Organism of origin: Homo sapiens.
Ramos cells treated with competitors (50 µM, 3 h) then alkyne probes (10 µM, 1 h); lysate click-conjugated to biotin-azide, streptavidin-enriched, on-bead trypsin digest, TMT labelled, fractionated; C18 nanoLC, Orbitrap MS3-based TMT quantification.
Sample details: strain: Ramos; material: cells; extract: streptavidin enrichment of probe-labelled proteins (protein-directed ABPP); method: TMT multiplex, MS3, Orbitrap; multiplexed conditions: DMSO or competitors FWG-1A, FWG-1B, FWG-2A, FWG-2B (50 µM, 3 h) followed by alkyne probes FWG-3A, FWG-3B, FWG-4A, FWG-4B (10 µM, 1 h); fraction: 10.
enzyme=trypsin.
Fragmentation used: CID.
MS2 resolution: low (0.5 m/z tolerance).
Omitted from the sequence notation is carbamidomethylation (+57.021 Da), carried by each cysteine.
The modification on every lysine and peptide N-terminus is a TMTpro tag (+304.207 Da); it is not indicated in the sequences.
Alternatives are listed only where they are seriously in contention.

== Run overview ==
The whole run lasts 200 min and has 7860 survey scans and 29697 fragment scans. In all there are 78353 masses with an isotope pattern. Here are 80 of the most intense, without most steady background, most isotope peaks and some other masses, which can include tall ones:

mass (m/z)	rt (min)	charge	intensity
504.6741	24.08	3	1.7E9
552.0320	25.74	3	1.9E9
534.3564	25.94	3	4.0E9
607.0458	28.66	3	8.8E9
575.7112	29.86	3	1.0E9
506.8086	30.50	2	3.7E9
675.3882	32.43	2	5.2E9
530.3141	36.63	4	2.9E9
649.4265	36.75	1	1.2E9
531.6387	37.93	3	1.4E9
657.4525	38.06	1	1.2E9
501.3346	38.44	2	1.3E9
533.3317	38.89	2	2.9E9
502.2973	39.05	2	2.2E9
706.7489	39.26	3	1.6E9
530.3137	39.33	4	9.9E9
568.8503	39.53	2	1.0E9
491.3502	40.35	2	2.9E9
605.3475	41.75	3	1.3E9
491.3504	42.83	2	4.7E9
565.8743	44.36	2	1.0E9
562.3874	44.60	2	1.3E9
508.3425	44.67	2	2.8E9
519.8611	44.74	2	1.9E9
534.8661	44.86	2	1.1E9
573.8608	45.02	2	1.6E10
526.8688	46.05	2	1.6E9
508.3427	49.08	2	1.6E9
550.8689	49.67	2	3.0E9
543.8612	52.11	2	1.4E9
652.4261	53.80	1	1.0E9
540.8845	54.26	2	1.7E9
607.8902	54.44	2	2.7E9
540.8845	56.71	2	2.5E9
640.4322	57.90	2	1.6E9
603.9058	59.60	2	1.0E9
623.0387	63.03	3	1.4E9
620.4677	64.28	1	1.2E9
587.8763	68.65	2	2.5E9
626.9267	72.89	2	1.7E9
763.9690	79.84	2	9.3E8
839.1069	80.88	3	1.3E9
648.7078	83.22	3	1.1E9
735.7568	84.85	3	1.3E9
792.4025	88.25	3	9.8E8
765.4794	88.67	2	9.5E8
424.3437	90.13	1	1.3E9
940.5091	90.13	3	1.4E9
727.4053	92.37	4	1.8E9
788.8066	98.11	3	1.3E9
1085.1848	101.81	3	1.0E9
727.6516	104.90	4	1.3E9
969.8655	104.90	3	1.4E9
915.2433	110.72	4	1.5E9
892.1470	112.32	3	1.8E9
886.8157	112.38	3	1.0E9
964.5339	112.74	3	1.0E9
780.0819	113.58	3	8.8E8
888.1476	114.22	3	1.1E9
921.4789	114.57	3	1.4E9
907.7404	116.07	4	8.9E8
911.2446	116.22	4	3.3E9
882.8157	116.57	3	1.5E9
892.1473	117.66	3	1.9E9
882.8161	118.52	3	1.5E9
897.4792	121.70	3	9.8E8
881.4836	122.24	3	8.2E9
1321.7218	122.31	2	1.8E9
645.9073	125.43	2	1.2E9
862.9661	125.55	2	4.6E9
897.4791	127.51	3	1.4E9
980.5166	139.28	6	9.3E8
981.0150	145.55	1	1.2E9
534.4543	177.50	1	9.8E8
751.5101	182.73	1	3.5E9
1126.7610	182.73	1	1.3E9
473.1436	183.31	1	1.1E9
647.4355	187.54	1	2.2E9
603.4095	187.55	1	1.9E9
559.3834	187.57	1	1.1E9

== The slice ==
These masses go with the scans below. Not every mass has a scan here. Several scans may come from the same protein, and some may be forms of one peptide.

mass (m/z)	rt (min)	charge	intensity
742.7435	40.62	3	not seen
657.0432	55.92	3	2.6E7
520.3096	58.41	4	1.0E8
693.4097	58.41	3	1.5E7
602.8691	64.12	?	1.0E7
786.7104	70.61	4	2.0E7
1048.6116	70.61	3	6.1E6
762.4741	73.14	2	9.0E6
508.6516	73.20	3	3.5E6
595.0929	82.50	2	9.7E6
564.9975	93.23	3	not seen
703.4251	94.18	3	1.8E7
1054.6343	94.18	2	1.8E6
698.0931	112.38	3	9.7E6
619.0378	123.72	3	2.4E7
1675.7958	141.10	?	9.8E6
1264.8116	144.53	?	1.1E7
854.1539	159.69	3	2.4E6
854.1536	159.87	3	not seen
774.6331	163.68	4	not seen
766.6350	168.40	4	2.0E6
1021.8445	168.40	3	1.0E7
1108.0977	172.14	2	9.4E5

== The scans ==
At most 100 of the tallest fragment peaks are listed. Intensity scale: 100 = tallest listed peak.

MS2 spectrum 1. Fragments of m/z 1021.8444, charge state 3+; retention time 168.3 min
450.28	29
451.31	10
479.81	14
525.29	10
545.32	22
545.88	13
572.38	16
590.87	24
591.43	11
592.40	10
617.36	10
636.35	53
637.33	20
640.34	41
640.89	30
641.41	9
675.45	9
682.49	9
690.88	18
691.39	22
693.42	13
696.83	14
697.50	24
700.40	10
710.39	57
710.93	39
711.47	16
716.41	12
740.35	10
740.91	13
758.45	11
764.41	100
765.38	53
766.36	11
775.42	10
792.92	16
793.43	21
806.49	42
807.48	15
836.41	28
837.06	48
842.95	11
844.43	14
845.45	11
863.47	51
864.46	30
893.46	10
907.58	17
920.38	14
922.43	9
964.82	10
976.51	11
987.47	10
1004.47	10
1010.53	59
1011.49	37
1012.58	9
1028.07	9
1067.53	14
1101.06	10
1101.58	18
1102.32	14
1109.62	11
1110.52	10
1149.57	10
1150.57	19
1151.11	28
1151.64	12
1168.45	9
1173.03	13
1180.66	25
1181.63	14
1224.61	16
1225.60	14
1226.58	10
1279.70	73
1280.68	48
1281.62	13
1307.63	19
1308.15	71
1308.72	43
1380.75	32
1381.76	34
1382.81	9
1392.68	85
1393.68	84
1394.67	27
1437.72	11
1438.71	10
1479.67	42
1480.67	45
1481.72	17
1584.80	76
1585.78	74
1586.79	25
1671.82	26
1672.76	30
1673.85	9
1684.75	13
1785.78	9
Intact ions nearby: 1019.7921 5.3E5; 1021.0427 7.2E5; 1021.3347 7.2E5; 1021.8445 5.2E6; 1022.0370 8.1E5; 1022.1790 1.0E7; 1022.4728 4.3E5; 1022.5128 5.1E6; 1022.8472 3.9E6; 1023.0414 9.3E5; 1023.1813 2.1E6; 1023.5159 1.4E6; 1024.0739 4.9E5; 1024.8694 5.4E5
Likeliest peptide: ESATITCLVTGFSPADVFVQWM(ox)QR
How sure: near certain
Interpreted peaks: y3 = 450.28, y3+i = 451.31, y4 = 636.35, y4+i = 637.33, b4 = 693.42, y11^2 = 696.83, y12^2 = 740.35, y5 = 764.41, y5+i = 765.38, b12^2 = 792.92, b5 = 806.49, b5+i = 807.48, b13^2 = 836.41, y6 = 863.47, y6+i = 864.46, b6 = 907.58, y7 = 1010.53, y7+i = 1011.49, b7 = 1067.53, b18^2 = 1101.06, y8 = 1109.62, b19^2 = 1150.57, b8 = 1180.66, b8+i = 1181.63, y9 = 1224.61, y9+i = 1225.60, b9 = 1279.70, b9+i = 1280.68, b21^2 = 1308.15, b10 = 1380.75, y11 = 1392.68, y11+i = 1393.68, b11 = 1437.72, b11+i = 1438.71, y12 = 1479.67, y12+i = 1480.67, b12 = 1584.80, b12+i = 1585.78, b13 = 1671.82, b13+i = 1672.76

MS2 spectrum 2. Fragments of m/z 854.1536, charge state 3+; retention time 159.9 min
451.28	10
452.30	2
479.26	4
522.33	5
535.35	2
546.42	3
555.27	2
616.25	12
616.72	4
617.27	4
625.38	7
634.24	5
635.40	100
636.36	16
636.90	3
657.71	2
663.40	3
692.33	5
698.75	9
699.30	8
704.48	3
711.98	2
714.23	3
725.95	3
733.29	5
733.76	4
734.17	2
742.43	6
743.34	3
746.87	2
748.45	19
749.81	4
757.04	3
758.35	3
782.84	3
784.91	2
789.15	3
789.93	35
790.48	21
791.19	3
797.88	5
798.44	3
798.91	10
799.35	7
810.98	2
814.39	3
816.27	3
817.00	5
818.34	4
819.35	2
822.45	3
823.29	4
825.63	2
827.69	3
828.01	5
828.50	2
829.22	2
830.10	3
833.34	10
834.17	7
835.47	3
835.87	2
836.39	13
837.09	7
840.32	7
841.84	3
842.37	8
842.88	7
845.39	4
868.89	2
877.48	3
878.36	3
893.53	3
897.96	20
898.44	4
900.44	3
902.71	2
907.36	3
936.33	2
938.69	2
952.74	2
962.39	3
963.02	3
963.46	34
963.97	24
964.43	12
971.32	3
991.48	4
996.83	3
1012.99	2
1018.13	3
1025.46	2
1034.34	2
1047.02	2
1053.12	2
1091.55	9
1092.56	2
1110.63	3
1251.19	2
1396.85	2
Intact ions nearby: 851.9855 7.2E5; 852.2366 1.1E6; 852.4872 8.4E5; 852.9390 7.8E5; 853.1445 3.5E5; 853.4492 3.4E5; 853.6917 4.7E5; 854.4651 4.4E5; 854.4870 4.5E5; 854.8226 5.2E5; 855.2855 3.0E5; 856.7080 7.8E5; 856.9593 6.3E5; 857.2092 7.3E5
Likeliest peptide: VQFDVVVSAFSLSELPSK
How sure: near certain
Interpreted peaks: y1 = 451.28, y1+i = 452.30, b9-H2O^2 = 616.25, y3 = 635.40, y3+i = 636.36, b10^2 = 698.75, y4 = 748.45, y12^2 = 784.91, b12-H2O^2 = 789.93, b12^2 = 798.91, b13-H2O^2 = 833.34, y5 = 877.48, b5 = 893.53, b14-H2O^2 = 897.96, b15^2 = 963.46, b7 = 1091.55, b7+i = 1092.56

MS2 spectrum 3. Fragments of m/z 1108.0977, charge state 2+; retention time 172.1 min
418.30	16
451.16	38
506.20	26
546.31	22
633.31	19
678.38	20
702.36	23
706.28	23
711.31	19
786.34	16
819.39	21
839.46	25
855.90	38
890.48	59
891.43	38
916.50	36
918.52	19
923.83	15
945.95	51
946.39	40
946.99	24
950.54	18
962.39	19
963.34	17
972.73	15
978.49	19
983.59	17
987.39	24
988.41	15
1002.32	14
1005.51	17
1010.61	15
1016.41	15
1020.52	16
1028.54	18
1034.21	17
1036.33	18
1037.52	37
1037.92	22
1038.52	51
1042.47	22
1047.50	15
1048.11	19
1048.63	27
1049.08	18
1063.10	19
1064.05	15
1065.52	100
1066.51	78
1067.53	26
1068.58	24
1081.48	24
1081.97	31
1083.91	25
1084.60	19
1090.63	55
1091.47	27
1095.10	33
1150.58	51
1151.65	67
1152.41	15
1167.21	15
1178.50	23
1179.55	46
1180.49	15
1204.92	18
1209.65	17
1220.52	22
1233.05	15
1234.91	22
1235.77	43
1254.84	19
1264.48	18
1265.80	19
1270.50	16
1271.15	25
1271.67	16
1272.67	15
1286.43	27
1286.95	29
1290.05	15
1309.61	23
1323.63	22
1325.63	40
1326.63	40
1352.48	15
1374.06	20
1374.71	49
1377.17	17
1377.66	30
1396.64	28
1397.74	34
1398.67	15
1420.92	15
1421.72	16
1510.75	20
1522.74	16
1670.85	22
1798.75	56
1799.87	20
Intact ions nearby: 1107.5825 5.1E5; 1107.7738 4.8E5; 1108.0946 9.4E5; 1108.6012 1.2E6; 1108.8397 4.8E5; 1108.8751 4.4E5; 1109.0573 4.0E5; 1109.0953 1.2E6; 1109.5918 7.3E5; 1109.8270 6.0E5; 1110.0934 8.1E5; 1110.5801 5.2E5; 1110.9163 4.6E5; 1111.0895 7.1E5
Likeliest peptide: LGACLAFLPEAFDFIAR
How sure: near certain
Interpreted peaks: b1 = 418.30, y4 = 506.20, b3 = 546.31, a4 = 678.38, b4 = 706.28, b5 = 819.39, y7 = 839.46, b6 = 890.48, b6+i = 891.43, b7 = 1037.52, y9-H2O = 1047.50, y9 = 1065.52, y9+i = 1066.51, b8 = 1150.58, y10 = 1178.50, y11 = 1325.63, y11+i = 1326.63, y12 = 1396.64

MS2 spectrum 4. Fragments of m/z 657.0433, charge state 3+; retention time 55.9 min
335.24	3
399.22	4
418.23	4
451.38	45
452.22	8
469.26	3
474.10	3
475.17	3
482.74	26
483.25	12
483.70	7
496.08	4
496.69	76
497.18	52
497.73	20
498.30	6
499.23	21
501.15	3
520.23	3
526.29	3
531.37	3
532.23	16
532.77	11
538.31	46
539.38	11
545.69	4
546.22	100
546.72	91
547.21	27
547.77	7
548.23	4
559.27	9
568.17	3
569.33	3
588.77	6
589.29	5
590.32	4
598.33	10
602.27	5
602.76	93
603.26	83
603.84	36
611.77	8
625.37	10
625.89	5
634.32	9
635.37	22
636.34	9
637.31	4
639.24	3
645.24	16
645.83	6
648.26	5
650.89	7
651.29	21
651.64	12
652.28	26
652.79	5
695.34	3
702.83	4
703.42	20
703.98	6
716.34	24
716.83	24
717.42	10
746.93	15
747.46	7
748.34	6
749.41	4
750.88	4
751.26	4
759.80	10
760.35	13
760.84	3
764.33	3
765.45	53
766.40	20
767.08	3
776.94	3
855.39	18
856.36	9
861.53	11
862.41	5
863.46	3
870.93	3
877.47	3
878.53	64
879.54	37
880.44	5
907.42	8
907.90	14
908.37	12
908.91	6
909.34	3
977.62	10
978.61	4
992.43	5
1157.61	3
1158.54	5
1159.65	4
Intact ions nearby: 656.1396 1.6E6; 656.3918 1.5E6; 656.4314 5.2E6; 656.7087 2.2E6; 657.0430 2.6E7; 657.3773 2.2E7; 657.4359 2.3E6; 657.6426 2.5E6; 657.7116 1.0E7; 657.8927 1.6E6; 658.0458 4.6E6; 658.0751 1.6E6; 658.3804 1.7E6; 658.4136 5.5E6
Likeliest peptide: IYNCHVLLNSK
How sure: near certain
Interpreted peaks: b1 = 418.23, y1 = 451.38, y1+i = 452.22, b5^2 = 496.69, y2 = 538.31, y2+i = 539.38, b6^2 = 546.22, b7^2 = 602.76, y3-H2O = 634.32, y3-NH3 = 635.37, y3-NH3+i = 636.34, y3 = 652.28, b3 = 695.34, b9^2 = 716.83, y4-H2O = 747.46, b10^2 = 760.35, y4 = 765.45, y4+i = 766.40, b4 = 855.39, b4+i = 856.36, y5-NH3 = 861.53, y5-NH3+i = 862.41, y5 = 878.53, y5+i = 879.54, y6 = 977.62, y6+i = 978.61, b5 = 992.43

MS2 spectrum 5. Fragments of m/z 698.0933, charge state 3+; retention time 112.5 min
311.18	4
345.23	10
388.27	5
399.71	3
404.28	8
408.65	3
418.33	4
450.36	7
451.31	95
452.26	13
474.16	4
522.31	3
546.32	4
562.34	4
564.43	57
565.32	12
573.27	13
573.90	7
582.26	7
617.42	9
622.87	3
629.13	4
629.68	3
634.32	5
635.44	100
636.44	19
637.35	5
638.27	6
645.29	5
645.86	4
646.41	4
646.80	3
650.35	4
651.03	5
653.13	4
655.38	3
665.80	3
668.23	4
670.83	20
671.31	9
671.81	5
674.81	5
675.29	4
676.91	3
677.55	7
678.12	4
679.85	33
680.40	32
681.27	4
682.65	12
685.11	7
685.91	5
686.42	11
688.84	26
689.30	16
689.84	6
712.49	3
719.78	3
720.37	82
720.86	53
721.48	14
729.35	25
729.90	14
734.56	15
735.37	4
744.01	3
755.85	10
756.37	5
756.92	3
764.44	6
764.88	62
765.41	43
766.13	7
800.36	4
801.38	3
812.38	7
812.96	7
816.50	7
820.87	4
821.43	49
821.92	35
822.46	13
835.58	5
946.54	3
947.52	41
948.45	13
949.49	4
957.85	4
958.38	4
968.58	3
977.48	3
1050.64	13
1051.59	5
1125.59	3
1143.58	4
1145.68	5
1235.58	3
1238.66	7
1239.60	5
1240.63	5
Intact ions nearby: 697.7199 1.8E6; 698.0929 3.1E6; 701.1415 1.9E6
Likeliest peptide: VPTTLMPVNTVALK
How sure: near certain
Interpreted peaks: b1 = 404.28, y1 = 451.31, y1+i = 452.26, y2 = 564.43, y2+i = 565.32, y8^2 = 573.27, y3-H2O = 617.42, y3 = 635.44, y3+i = 636.44, b10-H2O^2 = 670.83, b10^2 = 679.85, y10-H2O^2 or b4-NH3 = 686.42, b11-H2O^2 = 720.37, b11^2 = 729.35, y4 = 734.56, y4+i = 735.37, b12-H2O^2 = 755.85, b12^2 = 764.88, b5 = 816.50, b13^2 = 821.43, y5 = 835.58, b6 = 947.52, b6+i = 948.45, b8 = 1143.58, y8 = 1145.68

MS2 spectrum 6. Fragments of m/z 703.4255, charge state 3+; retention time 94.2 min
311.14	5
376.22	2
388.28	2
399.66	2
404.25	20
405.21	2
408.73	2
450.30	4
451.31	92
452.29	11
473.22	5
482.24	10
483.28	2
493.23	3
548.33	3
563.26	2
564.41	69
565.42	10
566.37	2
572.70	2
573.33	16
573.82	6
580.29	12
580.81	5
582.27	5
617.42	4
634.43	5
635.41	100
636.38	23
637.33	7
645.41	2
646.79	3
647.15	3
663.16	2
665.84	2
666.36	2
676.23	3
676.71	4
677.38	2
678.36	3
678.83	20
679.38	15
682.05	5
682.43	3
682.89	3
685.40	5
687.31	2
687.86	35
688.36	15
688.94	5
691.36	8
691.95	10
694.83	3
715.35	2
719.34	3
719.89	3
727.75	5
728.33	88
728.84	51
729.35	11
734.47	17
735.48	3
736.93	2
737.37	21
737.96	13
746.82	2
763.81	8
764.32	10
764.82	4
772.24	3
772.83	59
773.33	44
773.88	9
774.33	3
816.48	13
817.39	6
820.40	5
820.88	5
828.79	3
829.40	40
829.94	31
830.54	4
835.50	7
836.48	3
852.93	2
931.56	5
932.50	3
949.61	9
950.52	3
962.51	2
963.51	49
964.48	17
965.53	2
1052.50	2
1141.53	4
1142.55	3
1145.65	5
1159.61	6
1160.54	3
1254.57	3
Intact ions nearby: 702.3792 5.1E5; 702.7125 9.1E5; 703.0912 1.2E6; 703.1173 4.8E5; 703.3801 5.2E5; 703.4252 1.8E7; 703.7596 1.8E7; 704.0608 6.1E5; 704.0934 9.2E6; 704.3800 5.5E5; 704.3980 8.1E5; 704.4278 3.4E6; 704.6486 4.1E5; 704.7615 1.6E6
Compared with scan 5, the neutral mass is about 16.00 Da heavier. Recurring here: that scan's b5, y1, y2, y3, y4, y5, y8 and y8^2. Moved by the same mass, divided by the ion's charge: scan 5's b6 to 963.51, b8 to 1159.61, b10^2 to 687.86, b11^2 to 737.37, b12^2 to 772.83.
Likeliest peptide: VPTTLM(ox)PVNTVALK
How sure: near certain
Interpreted peaks: a1 = 376.22, b1 = 404.25, b1+i = 405.21, y1 = 451.31, y1+i = 452.29, b6^2 = 482.24, y2 = 564.41, y2+i = 565.42, y8^2 = 573.33, b8^2 = 580.29, y3-H2O = 617.42, y3 = 635.41, y3+i = 636.38, b10-H2O^2 = 678.83, b4-H2O = 685.40, b10^2 = 687.86, b11-H2O^2 = 728.33, y4 = 734.47, y4+i = 735.48, b11^2 = 737.37, b12-H2O^2 = 763.81, b12^2 = 772.83, b5 = 816.48, b5+i = 817.39, b13^2 = 829.40, y5 = 835.50, y5+i = 836.48, y6-H2O = 931.56, y6 = 949.61, y6+i = 950.52, b6 = 963.51, b6+i = 964.48, y8 = 1145.65, b8 = 1159.61, b8+i = 1160.54

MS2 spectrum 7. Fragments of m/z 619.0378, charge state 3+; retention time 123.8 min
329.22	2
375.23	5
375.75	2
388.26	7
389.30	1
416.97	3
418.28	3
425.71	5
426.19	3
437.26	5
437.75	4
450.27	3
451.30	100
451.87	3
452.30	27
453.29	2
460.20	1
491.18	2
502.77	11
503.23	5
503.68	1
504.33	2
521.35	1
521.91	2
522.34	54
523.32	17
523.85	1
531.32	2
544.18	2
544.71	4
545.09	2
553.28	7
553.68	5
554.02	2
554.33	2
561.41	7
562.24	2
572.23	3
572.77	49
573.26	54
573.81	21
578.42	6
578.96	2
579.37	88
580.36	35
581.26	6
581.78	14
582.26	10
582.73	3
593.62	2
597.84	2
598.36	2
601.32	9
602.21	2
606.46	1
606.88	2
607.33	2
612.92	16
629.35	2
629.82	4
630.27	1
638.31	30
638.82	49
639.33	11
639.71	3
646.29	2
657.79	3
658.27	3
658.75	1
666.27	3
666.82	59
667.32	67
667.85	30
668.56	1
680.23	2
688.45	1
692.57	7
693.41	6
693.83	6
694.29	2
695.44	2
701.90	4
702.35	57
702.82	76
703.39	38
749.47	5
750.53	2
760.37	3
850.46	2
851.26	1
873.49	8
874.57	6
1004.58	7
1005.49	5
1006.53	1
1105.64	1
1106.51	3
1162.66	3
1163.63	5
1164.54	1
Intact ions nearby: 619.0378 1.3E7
Likeliest peptide: LKMM(ox)FEK
How sure: very likely
Interpreted peaks: b1 = 418.28, y4^2 = 437.75, y1 = 451.30, y5^2 = 503.23, b5^2 = 638.82, b6^2 = 702.82, b2 = 850.46

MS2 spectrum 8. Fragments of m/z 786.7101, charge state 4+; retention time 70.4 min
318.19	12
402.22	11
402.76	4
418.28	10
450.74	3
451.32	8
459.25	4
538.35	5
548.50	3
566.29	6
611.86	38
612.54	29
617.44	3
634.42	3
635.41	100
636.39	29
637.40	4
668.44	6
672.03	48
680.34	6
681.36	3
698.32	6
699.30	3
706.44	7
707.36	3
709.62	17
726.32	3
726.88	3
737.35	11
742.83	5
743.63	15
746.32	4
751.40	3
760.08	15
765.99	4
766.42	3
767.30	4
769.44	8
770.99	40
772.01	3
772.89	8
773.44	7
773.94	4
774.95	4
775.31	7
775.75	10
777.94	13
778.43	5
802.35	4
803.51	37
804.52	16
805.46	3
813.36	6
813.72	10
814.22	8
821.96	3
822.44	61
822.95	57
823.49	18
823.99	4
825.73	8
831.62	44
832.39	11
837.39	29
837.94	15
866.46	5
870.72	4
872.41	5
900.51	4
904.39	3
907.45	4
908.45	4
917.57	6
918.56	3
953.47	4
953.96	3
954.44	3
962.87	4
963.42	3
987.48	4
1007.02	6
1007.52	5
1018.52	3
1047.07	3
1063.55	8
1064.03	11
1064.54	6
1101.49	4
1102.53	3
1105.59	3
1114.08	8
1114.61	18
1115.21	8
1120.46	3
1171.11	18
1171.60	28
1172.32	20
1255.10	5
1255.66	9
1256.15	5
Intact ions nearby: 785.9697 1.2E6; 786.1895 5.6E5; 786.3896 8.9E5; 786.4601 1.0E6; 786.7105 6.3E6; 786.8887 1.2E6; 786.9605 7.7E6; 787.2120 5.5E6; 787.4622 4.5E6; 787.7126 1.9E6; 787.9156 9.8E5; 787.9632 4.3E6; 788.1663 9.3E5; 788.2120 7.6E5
Likeliest peptide: LPTSSKPPGAVPSNALTNPAPSK
How sure: near certain
Interpreted peaks: y3^2 = 318.19, y5^2 = 402.22, b1 = 418.28, y1 = 451.32, y2 = 538.35, b6^2 = 611.86, y3-H2O = 617.44, y3 = 635.41, y3+i = 636.39, y4 = 706.44, y4+i = 707.36, b9^2 = 737.35, b10^2 = 772.89, y5 = 803.51, y5+i = 804.52, b11-H2O^2 = 813.72, b11^2 = 822.44, y6 = 917.57, y6+i = 918.56, y7 = 1018.52, b16^2 = 1064.03, b17^2 = 1114.08, b18^2 = 1171.60, b20^2 or y20-H2O^2 = 1255.66

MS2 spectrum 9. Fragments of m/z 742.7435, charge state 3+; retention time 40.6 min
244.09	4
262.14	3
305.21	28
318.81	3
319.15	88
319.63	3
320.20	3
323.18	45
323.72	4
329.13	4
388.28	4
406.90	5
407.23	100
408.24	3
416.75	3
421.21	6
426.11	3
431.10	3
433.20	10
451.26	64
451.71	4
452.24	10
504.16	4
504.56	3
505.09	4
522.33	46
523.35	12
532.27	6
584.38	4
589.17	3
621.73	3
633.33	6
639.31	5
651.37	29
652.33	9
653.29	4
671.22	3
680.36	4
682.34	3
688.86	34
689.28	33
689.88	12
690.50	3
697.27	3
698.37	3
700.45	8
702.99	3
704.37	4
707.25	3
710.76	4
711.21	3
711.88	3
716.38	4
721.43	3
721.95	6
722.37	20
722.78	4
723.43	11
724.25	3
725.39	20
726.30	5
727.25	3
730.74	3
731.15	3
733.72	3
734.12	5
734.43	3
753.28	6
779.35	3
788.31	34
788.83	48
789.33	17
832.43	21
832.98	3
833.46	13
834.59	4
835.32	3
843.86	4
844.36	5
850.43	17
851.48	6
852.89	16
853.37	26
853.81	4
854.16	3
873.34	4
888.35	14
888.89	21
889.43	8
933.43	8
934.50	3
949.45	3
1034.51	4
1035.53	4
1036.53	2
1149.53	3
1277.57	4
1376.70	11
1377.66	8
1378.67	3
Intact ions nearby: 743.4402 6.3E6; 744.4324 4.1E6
Likeliest peptide: QVGSGVTTDQVQAEAK
How sure: near certain
Interpreted peaks: b1 = 433.20, y1 = 451.26, y2 = 522.33, y2+i = 523.35, b2 = 532.27, y3-H2O = 633.33, y3 = 651.37, y3+i = 652.33, b11^2 = 688.86, y4-H2O = 704.37, b5-NH3 = 716.38, y4 = 722.37, b13^2 = 788.83, b6 = 832.43, y5 = 850.43, y5+i = 851.48, b14^2 = 853.37, b15^2 or y15-H2O^2 = 888.35, b7 = 933.43, b7+i = 934.50, y6 = 949.45, b8 = 1034.51, b9 = 1149.53, b10 = 1277.57, b11 = 1376.70

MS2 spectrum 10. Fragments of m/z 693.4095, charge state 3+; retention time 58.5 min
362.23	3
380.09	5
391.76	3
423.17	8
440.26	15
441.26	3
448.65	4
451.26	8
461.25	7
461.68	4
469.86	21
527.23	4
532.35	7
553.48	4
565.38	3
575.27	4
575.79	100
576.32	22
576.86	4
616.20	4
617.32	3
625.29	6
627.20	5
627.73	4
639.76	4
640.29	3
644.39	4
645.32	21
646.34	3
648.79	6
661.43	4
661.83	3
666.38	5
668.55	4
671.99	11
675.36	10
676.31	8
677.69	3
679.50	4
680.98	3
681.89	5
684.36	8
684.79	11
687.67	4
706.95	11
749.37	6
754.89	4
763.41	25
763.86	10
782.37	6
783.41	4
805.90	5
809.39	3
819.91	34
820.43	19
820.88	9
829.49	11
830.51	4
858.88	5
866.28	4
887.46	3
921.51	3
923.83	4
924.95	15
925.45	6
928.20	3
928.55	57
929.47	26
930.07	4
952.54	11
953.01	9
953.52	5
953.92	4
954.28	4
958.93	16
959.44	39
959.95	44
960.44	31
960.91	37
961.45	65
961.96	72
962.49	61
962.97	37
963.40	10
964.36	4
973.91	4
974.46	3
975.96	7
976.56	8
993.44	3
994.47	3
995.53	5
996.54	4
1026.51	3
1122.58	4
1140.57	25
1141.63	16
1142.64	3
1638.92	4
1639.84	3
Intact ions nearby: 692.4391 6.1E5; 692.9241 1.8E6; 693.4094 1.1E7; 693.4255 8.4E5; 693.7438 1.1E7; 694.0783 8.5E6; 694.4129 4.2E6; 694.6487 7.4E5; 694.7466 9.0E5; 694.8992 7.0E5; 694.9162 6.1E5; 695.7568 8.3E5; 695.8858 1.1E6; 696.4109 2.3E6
Likeliest peptide: GVALHRPDVYLLPPAR
How sure: near certain
Interpreted peaks: b1 = 362.23, b5^2 = 391.76, y4 = 440.26, y4+i = 441.26, b2 = 461.25, b6^2 = 469.86, b3 = 532.35, y5 = 553.48, b8^2 = 575.79, b4 = 645.32, b4+i = 646.34, y6 = 666.38, b10^2 = 706.95, b11^2 = 763.41, b12^2 = 819.91, y7 = 829.49, y7+i = 830.51, b6-NH3 = 921.51, y8 = 928.55, y8+i = 929.47, b15^2 = 952.54, y10 = 1140.57, y10+i = 1141.63, b12 = 1638.92, b12+i = 1639.84

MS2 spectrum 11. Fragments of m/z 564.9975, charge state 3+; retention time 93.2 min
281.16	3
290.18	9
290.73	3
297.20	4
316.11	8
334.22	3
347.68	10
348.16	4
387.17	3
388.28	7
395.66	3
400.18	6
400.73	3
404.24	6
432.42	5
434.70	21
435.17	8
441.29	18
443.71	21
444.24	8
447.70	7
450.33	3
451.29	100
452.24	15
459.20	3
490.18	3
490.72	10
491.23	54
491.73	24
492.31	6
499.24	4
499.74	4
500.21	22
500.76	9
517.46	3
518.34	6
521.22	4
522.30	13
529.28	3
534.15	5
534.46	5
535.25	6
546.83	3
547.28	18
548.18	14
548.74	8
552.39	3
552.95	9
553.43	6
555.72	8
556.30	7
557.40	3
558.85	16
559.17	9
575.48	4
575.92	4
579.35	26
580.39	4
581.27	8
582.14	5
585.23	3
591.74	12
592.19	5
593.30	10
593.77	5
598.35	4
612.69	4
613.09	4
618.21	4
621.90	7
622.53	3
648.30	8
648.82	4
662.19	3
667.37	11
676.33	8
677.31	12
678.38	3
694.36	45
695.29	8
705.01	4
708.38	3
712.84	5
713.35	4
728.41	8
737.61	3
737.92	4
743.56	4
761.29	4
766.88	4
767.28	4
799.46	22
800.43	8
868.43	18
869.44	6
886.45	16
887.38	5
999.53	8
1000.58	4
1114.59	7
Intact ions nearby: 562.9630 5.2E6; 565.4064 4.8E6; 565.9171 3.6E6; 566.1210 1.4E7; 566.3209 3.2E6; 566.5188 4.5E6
Likeliest peptide: YIFASLDQK
How sure: near certain
Interpreted peaks: y2^2 = 290.18, y3^2 = 347.68, y4^2 = 404.24, b5-H2O^2 = 434.70, b5^2 = 443.71, y5^2 = 447.70, y1 = 451.29, y1+i = 452.24, b6-H2O^2 = 491.23, b6^2 = 500.21, precursor-H2O^3 = 559.17, y2 = 579.35, y2+i = 580.39, b2 = 581.27, y3-H2O = 676.33, y3-NH3 = 677.31, y3-NH3+i = 678.38, y3 = 694.36, y3+i = 695.29, b3 = 728.41, b4 = 799.46, b4+i = 800.43, b5-H2O = 868.43, b5-H2O+i = 869.44, b5 = 886.45, b5+i = 887.38, b6 = 999.53, b6+i = 1000.58, b7 = 1114.59

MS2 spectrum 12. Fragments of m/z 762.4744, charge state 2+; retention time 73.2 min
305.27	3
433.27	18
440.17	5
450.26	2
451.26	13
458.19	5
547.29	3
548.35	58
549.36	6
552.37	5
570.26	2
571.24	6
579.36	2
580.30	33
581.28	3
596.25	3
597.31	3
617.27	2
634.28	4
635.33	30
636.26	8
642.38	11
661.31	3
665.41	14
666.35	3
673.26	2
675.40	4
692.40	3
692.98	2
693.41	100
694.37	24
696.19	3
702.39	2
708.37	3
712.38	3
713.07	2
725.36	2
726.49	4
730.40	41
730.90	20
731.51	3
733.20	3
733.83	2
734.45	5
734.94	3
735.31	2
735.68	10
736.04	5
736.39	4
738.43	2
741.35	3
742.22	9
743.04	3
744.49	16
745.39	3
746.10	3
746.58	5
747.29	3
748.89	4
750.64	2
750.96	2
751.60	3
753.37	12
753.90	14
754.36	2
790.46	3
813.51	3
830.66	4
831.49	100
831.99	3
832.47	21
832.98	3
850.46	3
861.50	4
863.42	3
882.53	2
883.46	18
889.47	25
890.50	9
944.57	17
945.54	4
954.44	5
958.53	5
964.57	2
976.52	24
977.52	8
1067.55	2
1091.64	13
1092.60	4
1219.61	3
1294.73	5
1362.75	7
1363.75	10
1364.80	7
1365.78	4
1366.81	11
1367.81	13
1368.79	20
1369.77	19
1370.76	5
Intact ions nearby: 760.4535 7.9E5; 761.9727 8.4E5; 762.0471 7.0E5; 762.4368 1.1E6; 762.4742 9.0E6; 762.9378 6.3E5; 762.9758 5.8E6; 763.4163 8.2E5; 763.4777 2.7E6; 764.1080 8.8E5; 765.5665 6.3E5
Likeliest peptide: QFLPVSPK
How sure: near certain
Interpreted peaks: b1 = 433.27, y1 = 451.26, y2 = 548.35, y2+i = 549.36, a2 = 552.37, b2 = 580.30, b2+i = 581.28, y3 = 635.33, y3+i = 636.26, a3 = 665.41, b3-H2O = 675.40, b3 = 693.41, b3+i = 694.37, y4 = 734.45, precursor-H2O^2 = 753.37, b4 = 790.46, y5-H2O = 813.51, y5 = 831.49, a5 = 861.50, b5 = 889.47, b5+i = 890.50, y6 = 944.57, y6+i = 945.54, b6-H2O = 958.53, b6 = 976.52, b6+i = 977.52, y7 = 1091.64, y7+i = 1092.60

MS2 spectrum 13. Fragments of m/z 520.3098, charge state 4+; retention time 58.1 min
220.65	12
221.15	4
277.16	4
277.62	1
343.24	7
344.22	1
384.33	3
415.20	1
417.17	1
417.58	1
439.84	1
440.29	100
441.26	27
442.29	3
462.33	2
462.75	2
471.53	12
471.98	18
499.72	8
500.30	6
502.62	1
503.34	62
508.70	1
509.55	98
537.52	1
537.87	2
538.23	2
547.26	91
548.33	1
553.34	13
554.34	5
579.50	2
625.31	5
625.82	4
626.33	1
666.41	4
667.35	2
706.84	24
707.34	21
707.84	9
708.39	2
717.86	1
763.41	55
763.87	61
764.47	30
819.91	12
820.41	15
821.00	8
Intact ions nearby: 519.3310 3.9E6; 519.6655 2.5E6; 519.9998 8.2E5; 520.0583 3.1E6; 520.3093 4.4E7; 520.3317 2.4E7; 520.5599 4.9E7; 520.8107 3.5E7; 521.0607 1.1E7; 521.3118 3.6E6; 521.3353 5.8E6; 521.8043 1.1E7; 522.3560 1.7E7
The same neutral mass as scan 10, in a different charge state and at about the same time. The peaks in common include scan 10's b10^2, b11^2, b12^2, y4, y5 and y6.
Likeliest peptide: GVALHRPDVYLLPPAR
How sure: very likely
Interpreted peaks: y4^2 = 220.65, y5^2 = 277.16, y3 = 343.24, y4 = 440.29, y4+i = 441.26, b10^3 = 471.98, b11^3 = 509.55, b12^3 = 547.26, y5 = 553.34, y5+i = 554.34, b9^2 = 625.31, y6 = 666.41, y6+i = 667.35, b10^2 = 706.84, b11^2 = 763.87, b12^2 = 820.41

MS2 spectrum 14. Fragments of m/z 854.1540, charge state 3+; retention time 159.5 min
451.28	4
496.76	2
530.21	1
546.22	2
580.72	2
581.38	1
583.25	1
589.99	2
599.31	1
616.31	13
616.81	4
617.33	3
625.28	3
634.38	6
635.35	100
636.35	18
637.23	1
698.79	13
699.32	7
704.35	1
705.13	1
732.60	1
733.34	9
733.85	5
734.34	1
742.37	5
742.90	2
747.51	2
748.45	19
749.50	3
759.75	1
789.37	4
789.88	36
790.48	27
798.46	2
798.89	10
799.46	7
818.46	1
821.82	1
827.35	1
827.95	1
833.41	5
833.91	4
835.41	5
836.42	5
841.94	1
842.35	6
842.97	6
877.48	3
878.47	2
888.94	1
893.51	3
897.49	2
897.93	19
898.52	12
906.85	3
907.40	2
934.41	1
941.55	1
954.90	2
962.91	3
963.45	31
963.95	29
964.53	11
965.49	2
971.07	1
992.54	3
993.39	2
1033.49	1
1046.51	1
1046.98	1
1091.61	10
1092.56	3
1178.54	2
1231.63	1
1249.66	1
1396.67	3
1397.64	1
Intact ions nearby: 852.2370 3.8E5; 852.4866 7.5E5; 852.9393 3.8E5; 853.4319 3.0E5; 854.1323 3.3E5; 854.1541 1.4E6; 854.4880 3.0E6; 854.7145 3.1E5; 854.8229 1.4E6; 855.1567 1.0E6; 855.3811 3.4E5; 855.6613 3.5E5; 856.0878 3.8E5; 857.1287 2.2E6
Same precursor as scan 2 and at about the same time. Recurring here: that scan's b7, b10^2, b12^2, b15^2, y1, y3, y4 and y5.
Likeliest peptide: VQFDVVVSAFSLSELPSK
How sure: near certain
Interpreted peaks: y1 = 451.28, b9-H2O^2 = 616.31, b9^2 = 625.28, y3 = 635.35, y3+i = 636.35, b10^2 = 698.79, b11-H2O^2 = 733.34, b11^2 = 742.37, y4 = 748.45, y4+i = 749.50, b12-H2O^2 = 789.88, b12^2 = 798.89, b13-H2O^2 = 833.41, b13^2 = 842.35, y5 = 877.48, y5+i = 878.47, b5 = 893.51, b14-H2O^2 = 897.93, b15^2 = 963.45, b6 = 992.54, b6+i = 993.39, b7 = 1091.61, b7+i = 1092.56, b10 = 1396.67, b10+i = 1397.64

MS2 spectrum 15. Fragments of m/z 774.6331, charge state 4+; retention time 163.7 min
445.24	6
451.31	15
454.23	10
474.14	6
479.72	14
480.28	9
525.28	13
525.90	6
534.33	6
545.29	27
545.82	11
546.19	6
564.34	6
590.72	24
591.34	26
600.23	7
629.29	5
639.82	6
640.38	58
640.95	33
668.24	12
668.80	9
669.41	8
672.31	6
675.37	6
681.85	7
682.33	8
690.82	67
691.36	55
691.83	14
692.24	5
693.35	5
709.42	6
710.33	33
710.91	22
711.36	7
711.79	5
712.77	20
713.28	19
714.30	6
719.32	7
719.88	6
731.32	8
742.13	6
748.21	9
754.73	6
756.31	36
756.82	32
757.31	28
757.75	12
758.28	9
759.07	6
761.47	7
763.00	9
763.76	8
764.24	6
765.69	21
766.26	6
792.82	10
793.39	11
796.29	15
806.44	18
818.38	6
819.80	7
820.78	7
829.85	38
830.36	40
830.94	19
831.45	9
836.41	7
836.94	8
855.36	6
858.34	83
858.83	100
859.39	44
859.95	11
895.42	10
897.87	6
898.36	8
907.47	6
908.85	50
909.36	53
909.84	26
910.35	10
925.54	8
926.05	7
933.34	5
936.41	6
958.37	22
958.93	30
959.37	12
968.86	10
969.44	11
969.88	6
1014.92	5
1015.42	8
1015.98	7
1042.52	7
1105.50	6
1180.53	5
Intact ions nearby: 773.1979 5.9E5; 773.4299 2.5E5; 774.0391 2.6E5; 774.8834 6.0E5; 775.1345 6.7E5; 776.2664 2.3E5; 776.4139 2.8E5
Against scan 1, this peptide measures about 31.99 Da heavier. Shared peaks include that scan's b4, b5, b6, b8 and b12^2. Shifted by that mass, divided by the ion's charge: scan 1's y4 to 668.24, y5 to 796.29, y6 to 895.42, y7 to 1042.52, y12^2 to 756.31.
Likeliest peptide: ESATITCLVTGFSPADVFVQW(diox)M(ox)QR
How sure: very likely
Interpreted peaks: a3 = 564.34, y4 = 668.24, b4-H2O = 675.37, b4 = 693.35, y12^2 = 756.31, b12^2 = 793.39, y5 = 796.29, b5 = 806.44, y13^2 = 830.36, y14^2 = 858.83, y6 = 895.42, b6 = 907.47, y15^2 = 909.36, y16^2 = 958.93, y7 = 1042.52, b8 = 1180.53

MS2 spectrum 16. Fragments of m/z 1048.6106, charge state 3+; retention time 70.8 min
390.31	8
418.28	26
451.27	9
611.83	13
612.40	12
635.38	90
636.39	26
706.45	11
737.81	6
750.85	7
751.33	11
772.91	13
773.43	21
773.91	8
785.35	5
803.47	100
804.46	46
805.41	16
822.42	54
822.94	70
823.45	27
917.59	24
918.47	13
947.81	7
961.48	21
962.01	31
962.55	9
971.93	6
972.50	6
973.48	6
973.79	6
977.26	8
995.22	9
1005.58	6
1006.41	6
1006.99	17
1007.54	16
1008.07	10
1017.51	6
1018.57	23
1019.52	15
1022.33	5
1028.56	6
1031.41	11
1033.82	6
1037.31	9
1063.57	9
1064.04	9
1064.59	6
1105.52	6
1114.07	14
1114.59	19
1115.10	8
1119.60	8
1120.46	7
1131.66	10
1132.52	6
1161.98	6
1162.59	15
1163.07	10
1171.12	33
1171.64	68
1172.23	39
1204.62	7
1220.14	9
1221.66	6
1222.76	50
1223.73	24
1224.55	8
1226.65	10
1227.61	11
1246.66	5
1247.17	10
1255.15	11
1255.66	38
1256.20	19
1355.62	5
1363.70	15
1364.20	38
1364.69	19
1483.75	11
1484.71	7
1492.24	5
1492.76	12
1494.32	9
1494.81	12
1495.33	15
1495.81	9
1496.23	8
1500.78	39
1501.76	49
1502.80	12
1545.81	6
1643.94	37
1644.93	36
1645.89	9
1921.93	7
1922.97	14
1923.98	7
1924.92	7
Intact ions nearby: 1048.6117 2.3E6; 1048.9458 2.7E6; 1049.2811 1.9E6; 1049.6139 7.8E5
The same neutral mass as scan 8, in a different charge state and at about the same time. Shared peaks include that scan's b17^2, b18^2, y1, y3, y4, y5, y6 and y7.
Likeliest peptide: LPTSSKPPGAVPSNALTNPAPSK
How sure: near certain
Interpreted peaks: a1 = 390.31, b1 = 418.28, y1 = 451.27, b6^2 = 611.83, y3 = 635.38, y3+i = 636.39, y4 = 706.45, y12^2 = 751.33, b10^2 = 772.91, y5 = 803.47, y5+i = 804.46, b11^2 = 822.94, y6 = 917.59, y6+i = 918.47, y17^2 = 962.01, b15^2 = 1006.99, y7 = 1018.57, y7+i = 1019.52, b16^2 = 1064.04, b17^2 = 1114.07, y8 = 1131.66, y8+i = 1132.52, b18^2 = 1171.64, b19^2 = 1220.14, y19^2 = 1221.66, b6 = 1222.76, b6+i = 1223.73, b20^2 = 1255.66, y20-NH3^2 or y20-H2O^2 = 1256.20, y22^2 = 1364.20, y12-NH3 = 1483.75, y12-NH3+i = 1484.71, y12 = 1500.78, b11 = 1643.94, b11+i = 1644.93, y17 = 1921.93

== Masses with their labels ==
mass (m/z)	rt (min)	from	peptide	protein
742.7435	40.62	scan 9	QVGSGVTTDQVQAEAK	IGHM (or a close relative)
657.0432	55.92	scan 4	IYNCHVLLNSK	NIT1
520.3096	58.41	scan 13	GVALHRPDVYLLPPAR	IGHM (or a close relative)
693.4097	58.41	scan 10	GVALHRPDVYLLPPAR	IGHM (or a close relative)
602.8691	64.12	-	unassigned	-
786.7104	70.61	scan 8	LPTSSKPPGAVPSNALTNPAPSK	MAVS
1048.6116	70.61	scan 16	LPTSSKPPGAVPSNALTNPAPSK	MAVS
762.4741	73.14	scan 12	QFLPVSPK	METTL17
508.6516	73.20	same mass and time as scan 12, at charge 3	QFLPVSPK	METTL17
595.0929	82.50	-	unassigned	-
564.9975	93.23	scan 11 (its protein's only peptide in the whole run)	YIFASLDQK	AKAP13 (rests on one peptide)
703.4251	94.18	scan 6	VPTTLM(ox)PVNTVALK	MAVS
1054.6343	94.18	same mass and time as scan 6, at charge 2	VPTTLM(ox)PVNTVALK	MAVS
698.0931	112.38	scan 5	VPTTLMPVNTVALK	MAVS
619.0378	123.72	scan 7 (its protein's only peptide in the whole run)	LKMM(ox)FEK	LIMA1 (rests on one peptide)
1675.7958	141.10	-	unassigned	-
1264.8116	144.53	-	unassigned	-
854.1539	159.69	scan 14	VQFDVVVSAFSLSELPSK	METTL17
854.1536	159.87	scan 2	VQFDVVVSAFSLSELPSK	METTL17
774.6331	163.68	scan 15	ESATITCLVTGFSPADVFVQW(diox)M(ox)QR	IGHM (or a close relative)
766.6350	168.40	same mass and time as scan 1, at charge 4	ESATITCLVTGFSPADVFVQWM(ox)QR	IGHM (or a close relative)
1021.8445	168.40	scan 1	ESATITCLVTGFSPADVFVQWM(ox)QR	IGHM (or a close relative)
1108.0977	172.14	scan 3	LGACLAFLPEAFDFIAR	NIT1

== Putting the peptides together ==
- Scans 1, 9, 10, 13 and 15: 3 peptides of Immunoglobulin heavy constant mu (IGHM, P01871). These scans cover residues 154-169, 323-338 and 345-368 of its 474 residues. Each could also come from a close relative.
- Scans 2, 12 and 14: 2 peptides of Ribosome assembly protein METTL17, mitochondrial (METTL17, Q9H7H0). These scans cover residues 249-274 of its 456 residues.
- Scans 3 and 4: 2 peptides of Deaminated glutathione amidase (NIT1, Q86X76). These scans cover residues 77-93 and 142-152 of its 327 residues.
- Scans 5, 6, 8 and 16: 2 peptides of Mitochondrial antiviral-signaling protein (MAVS, Q7Z434). These scans cover residues 298-311 and 326-348 of its 540 residues.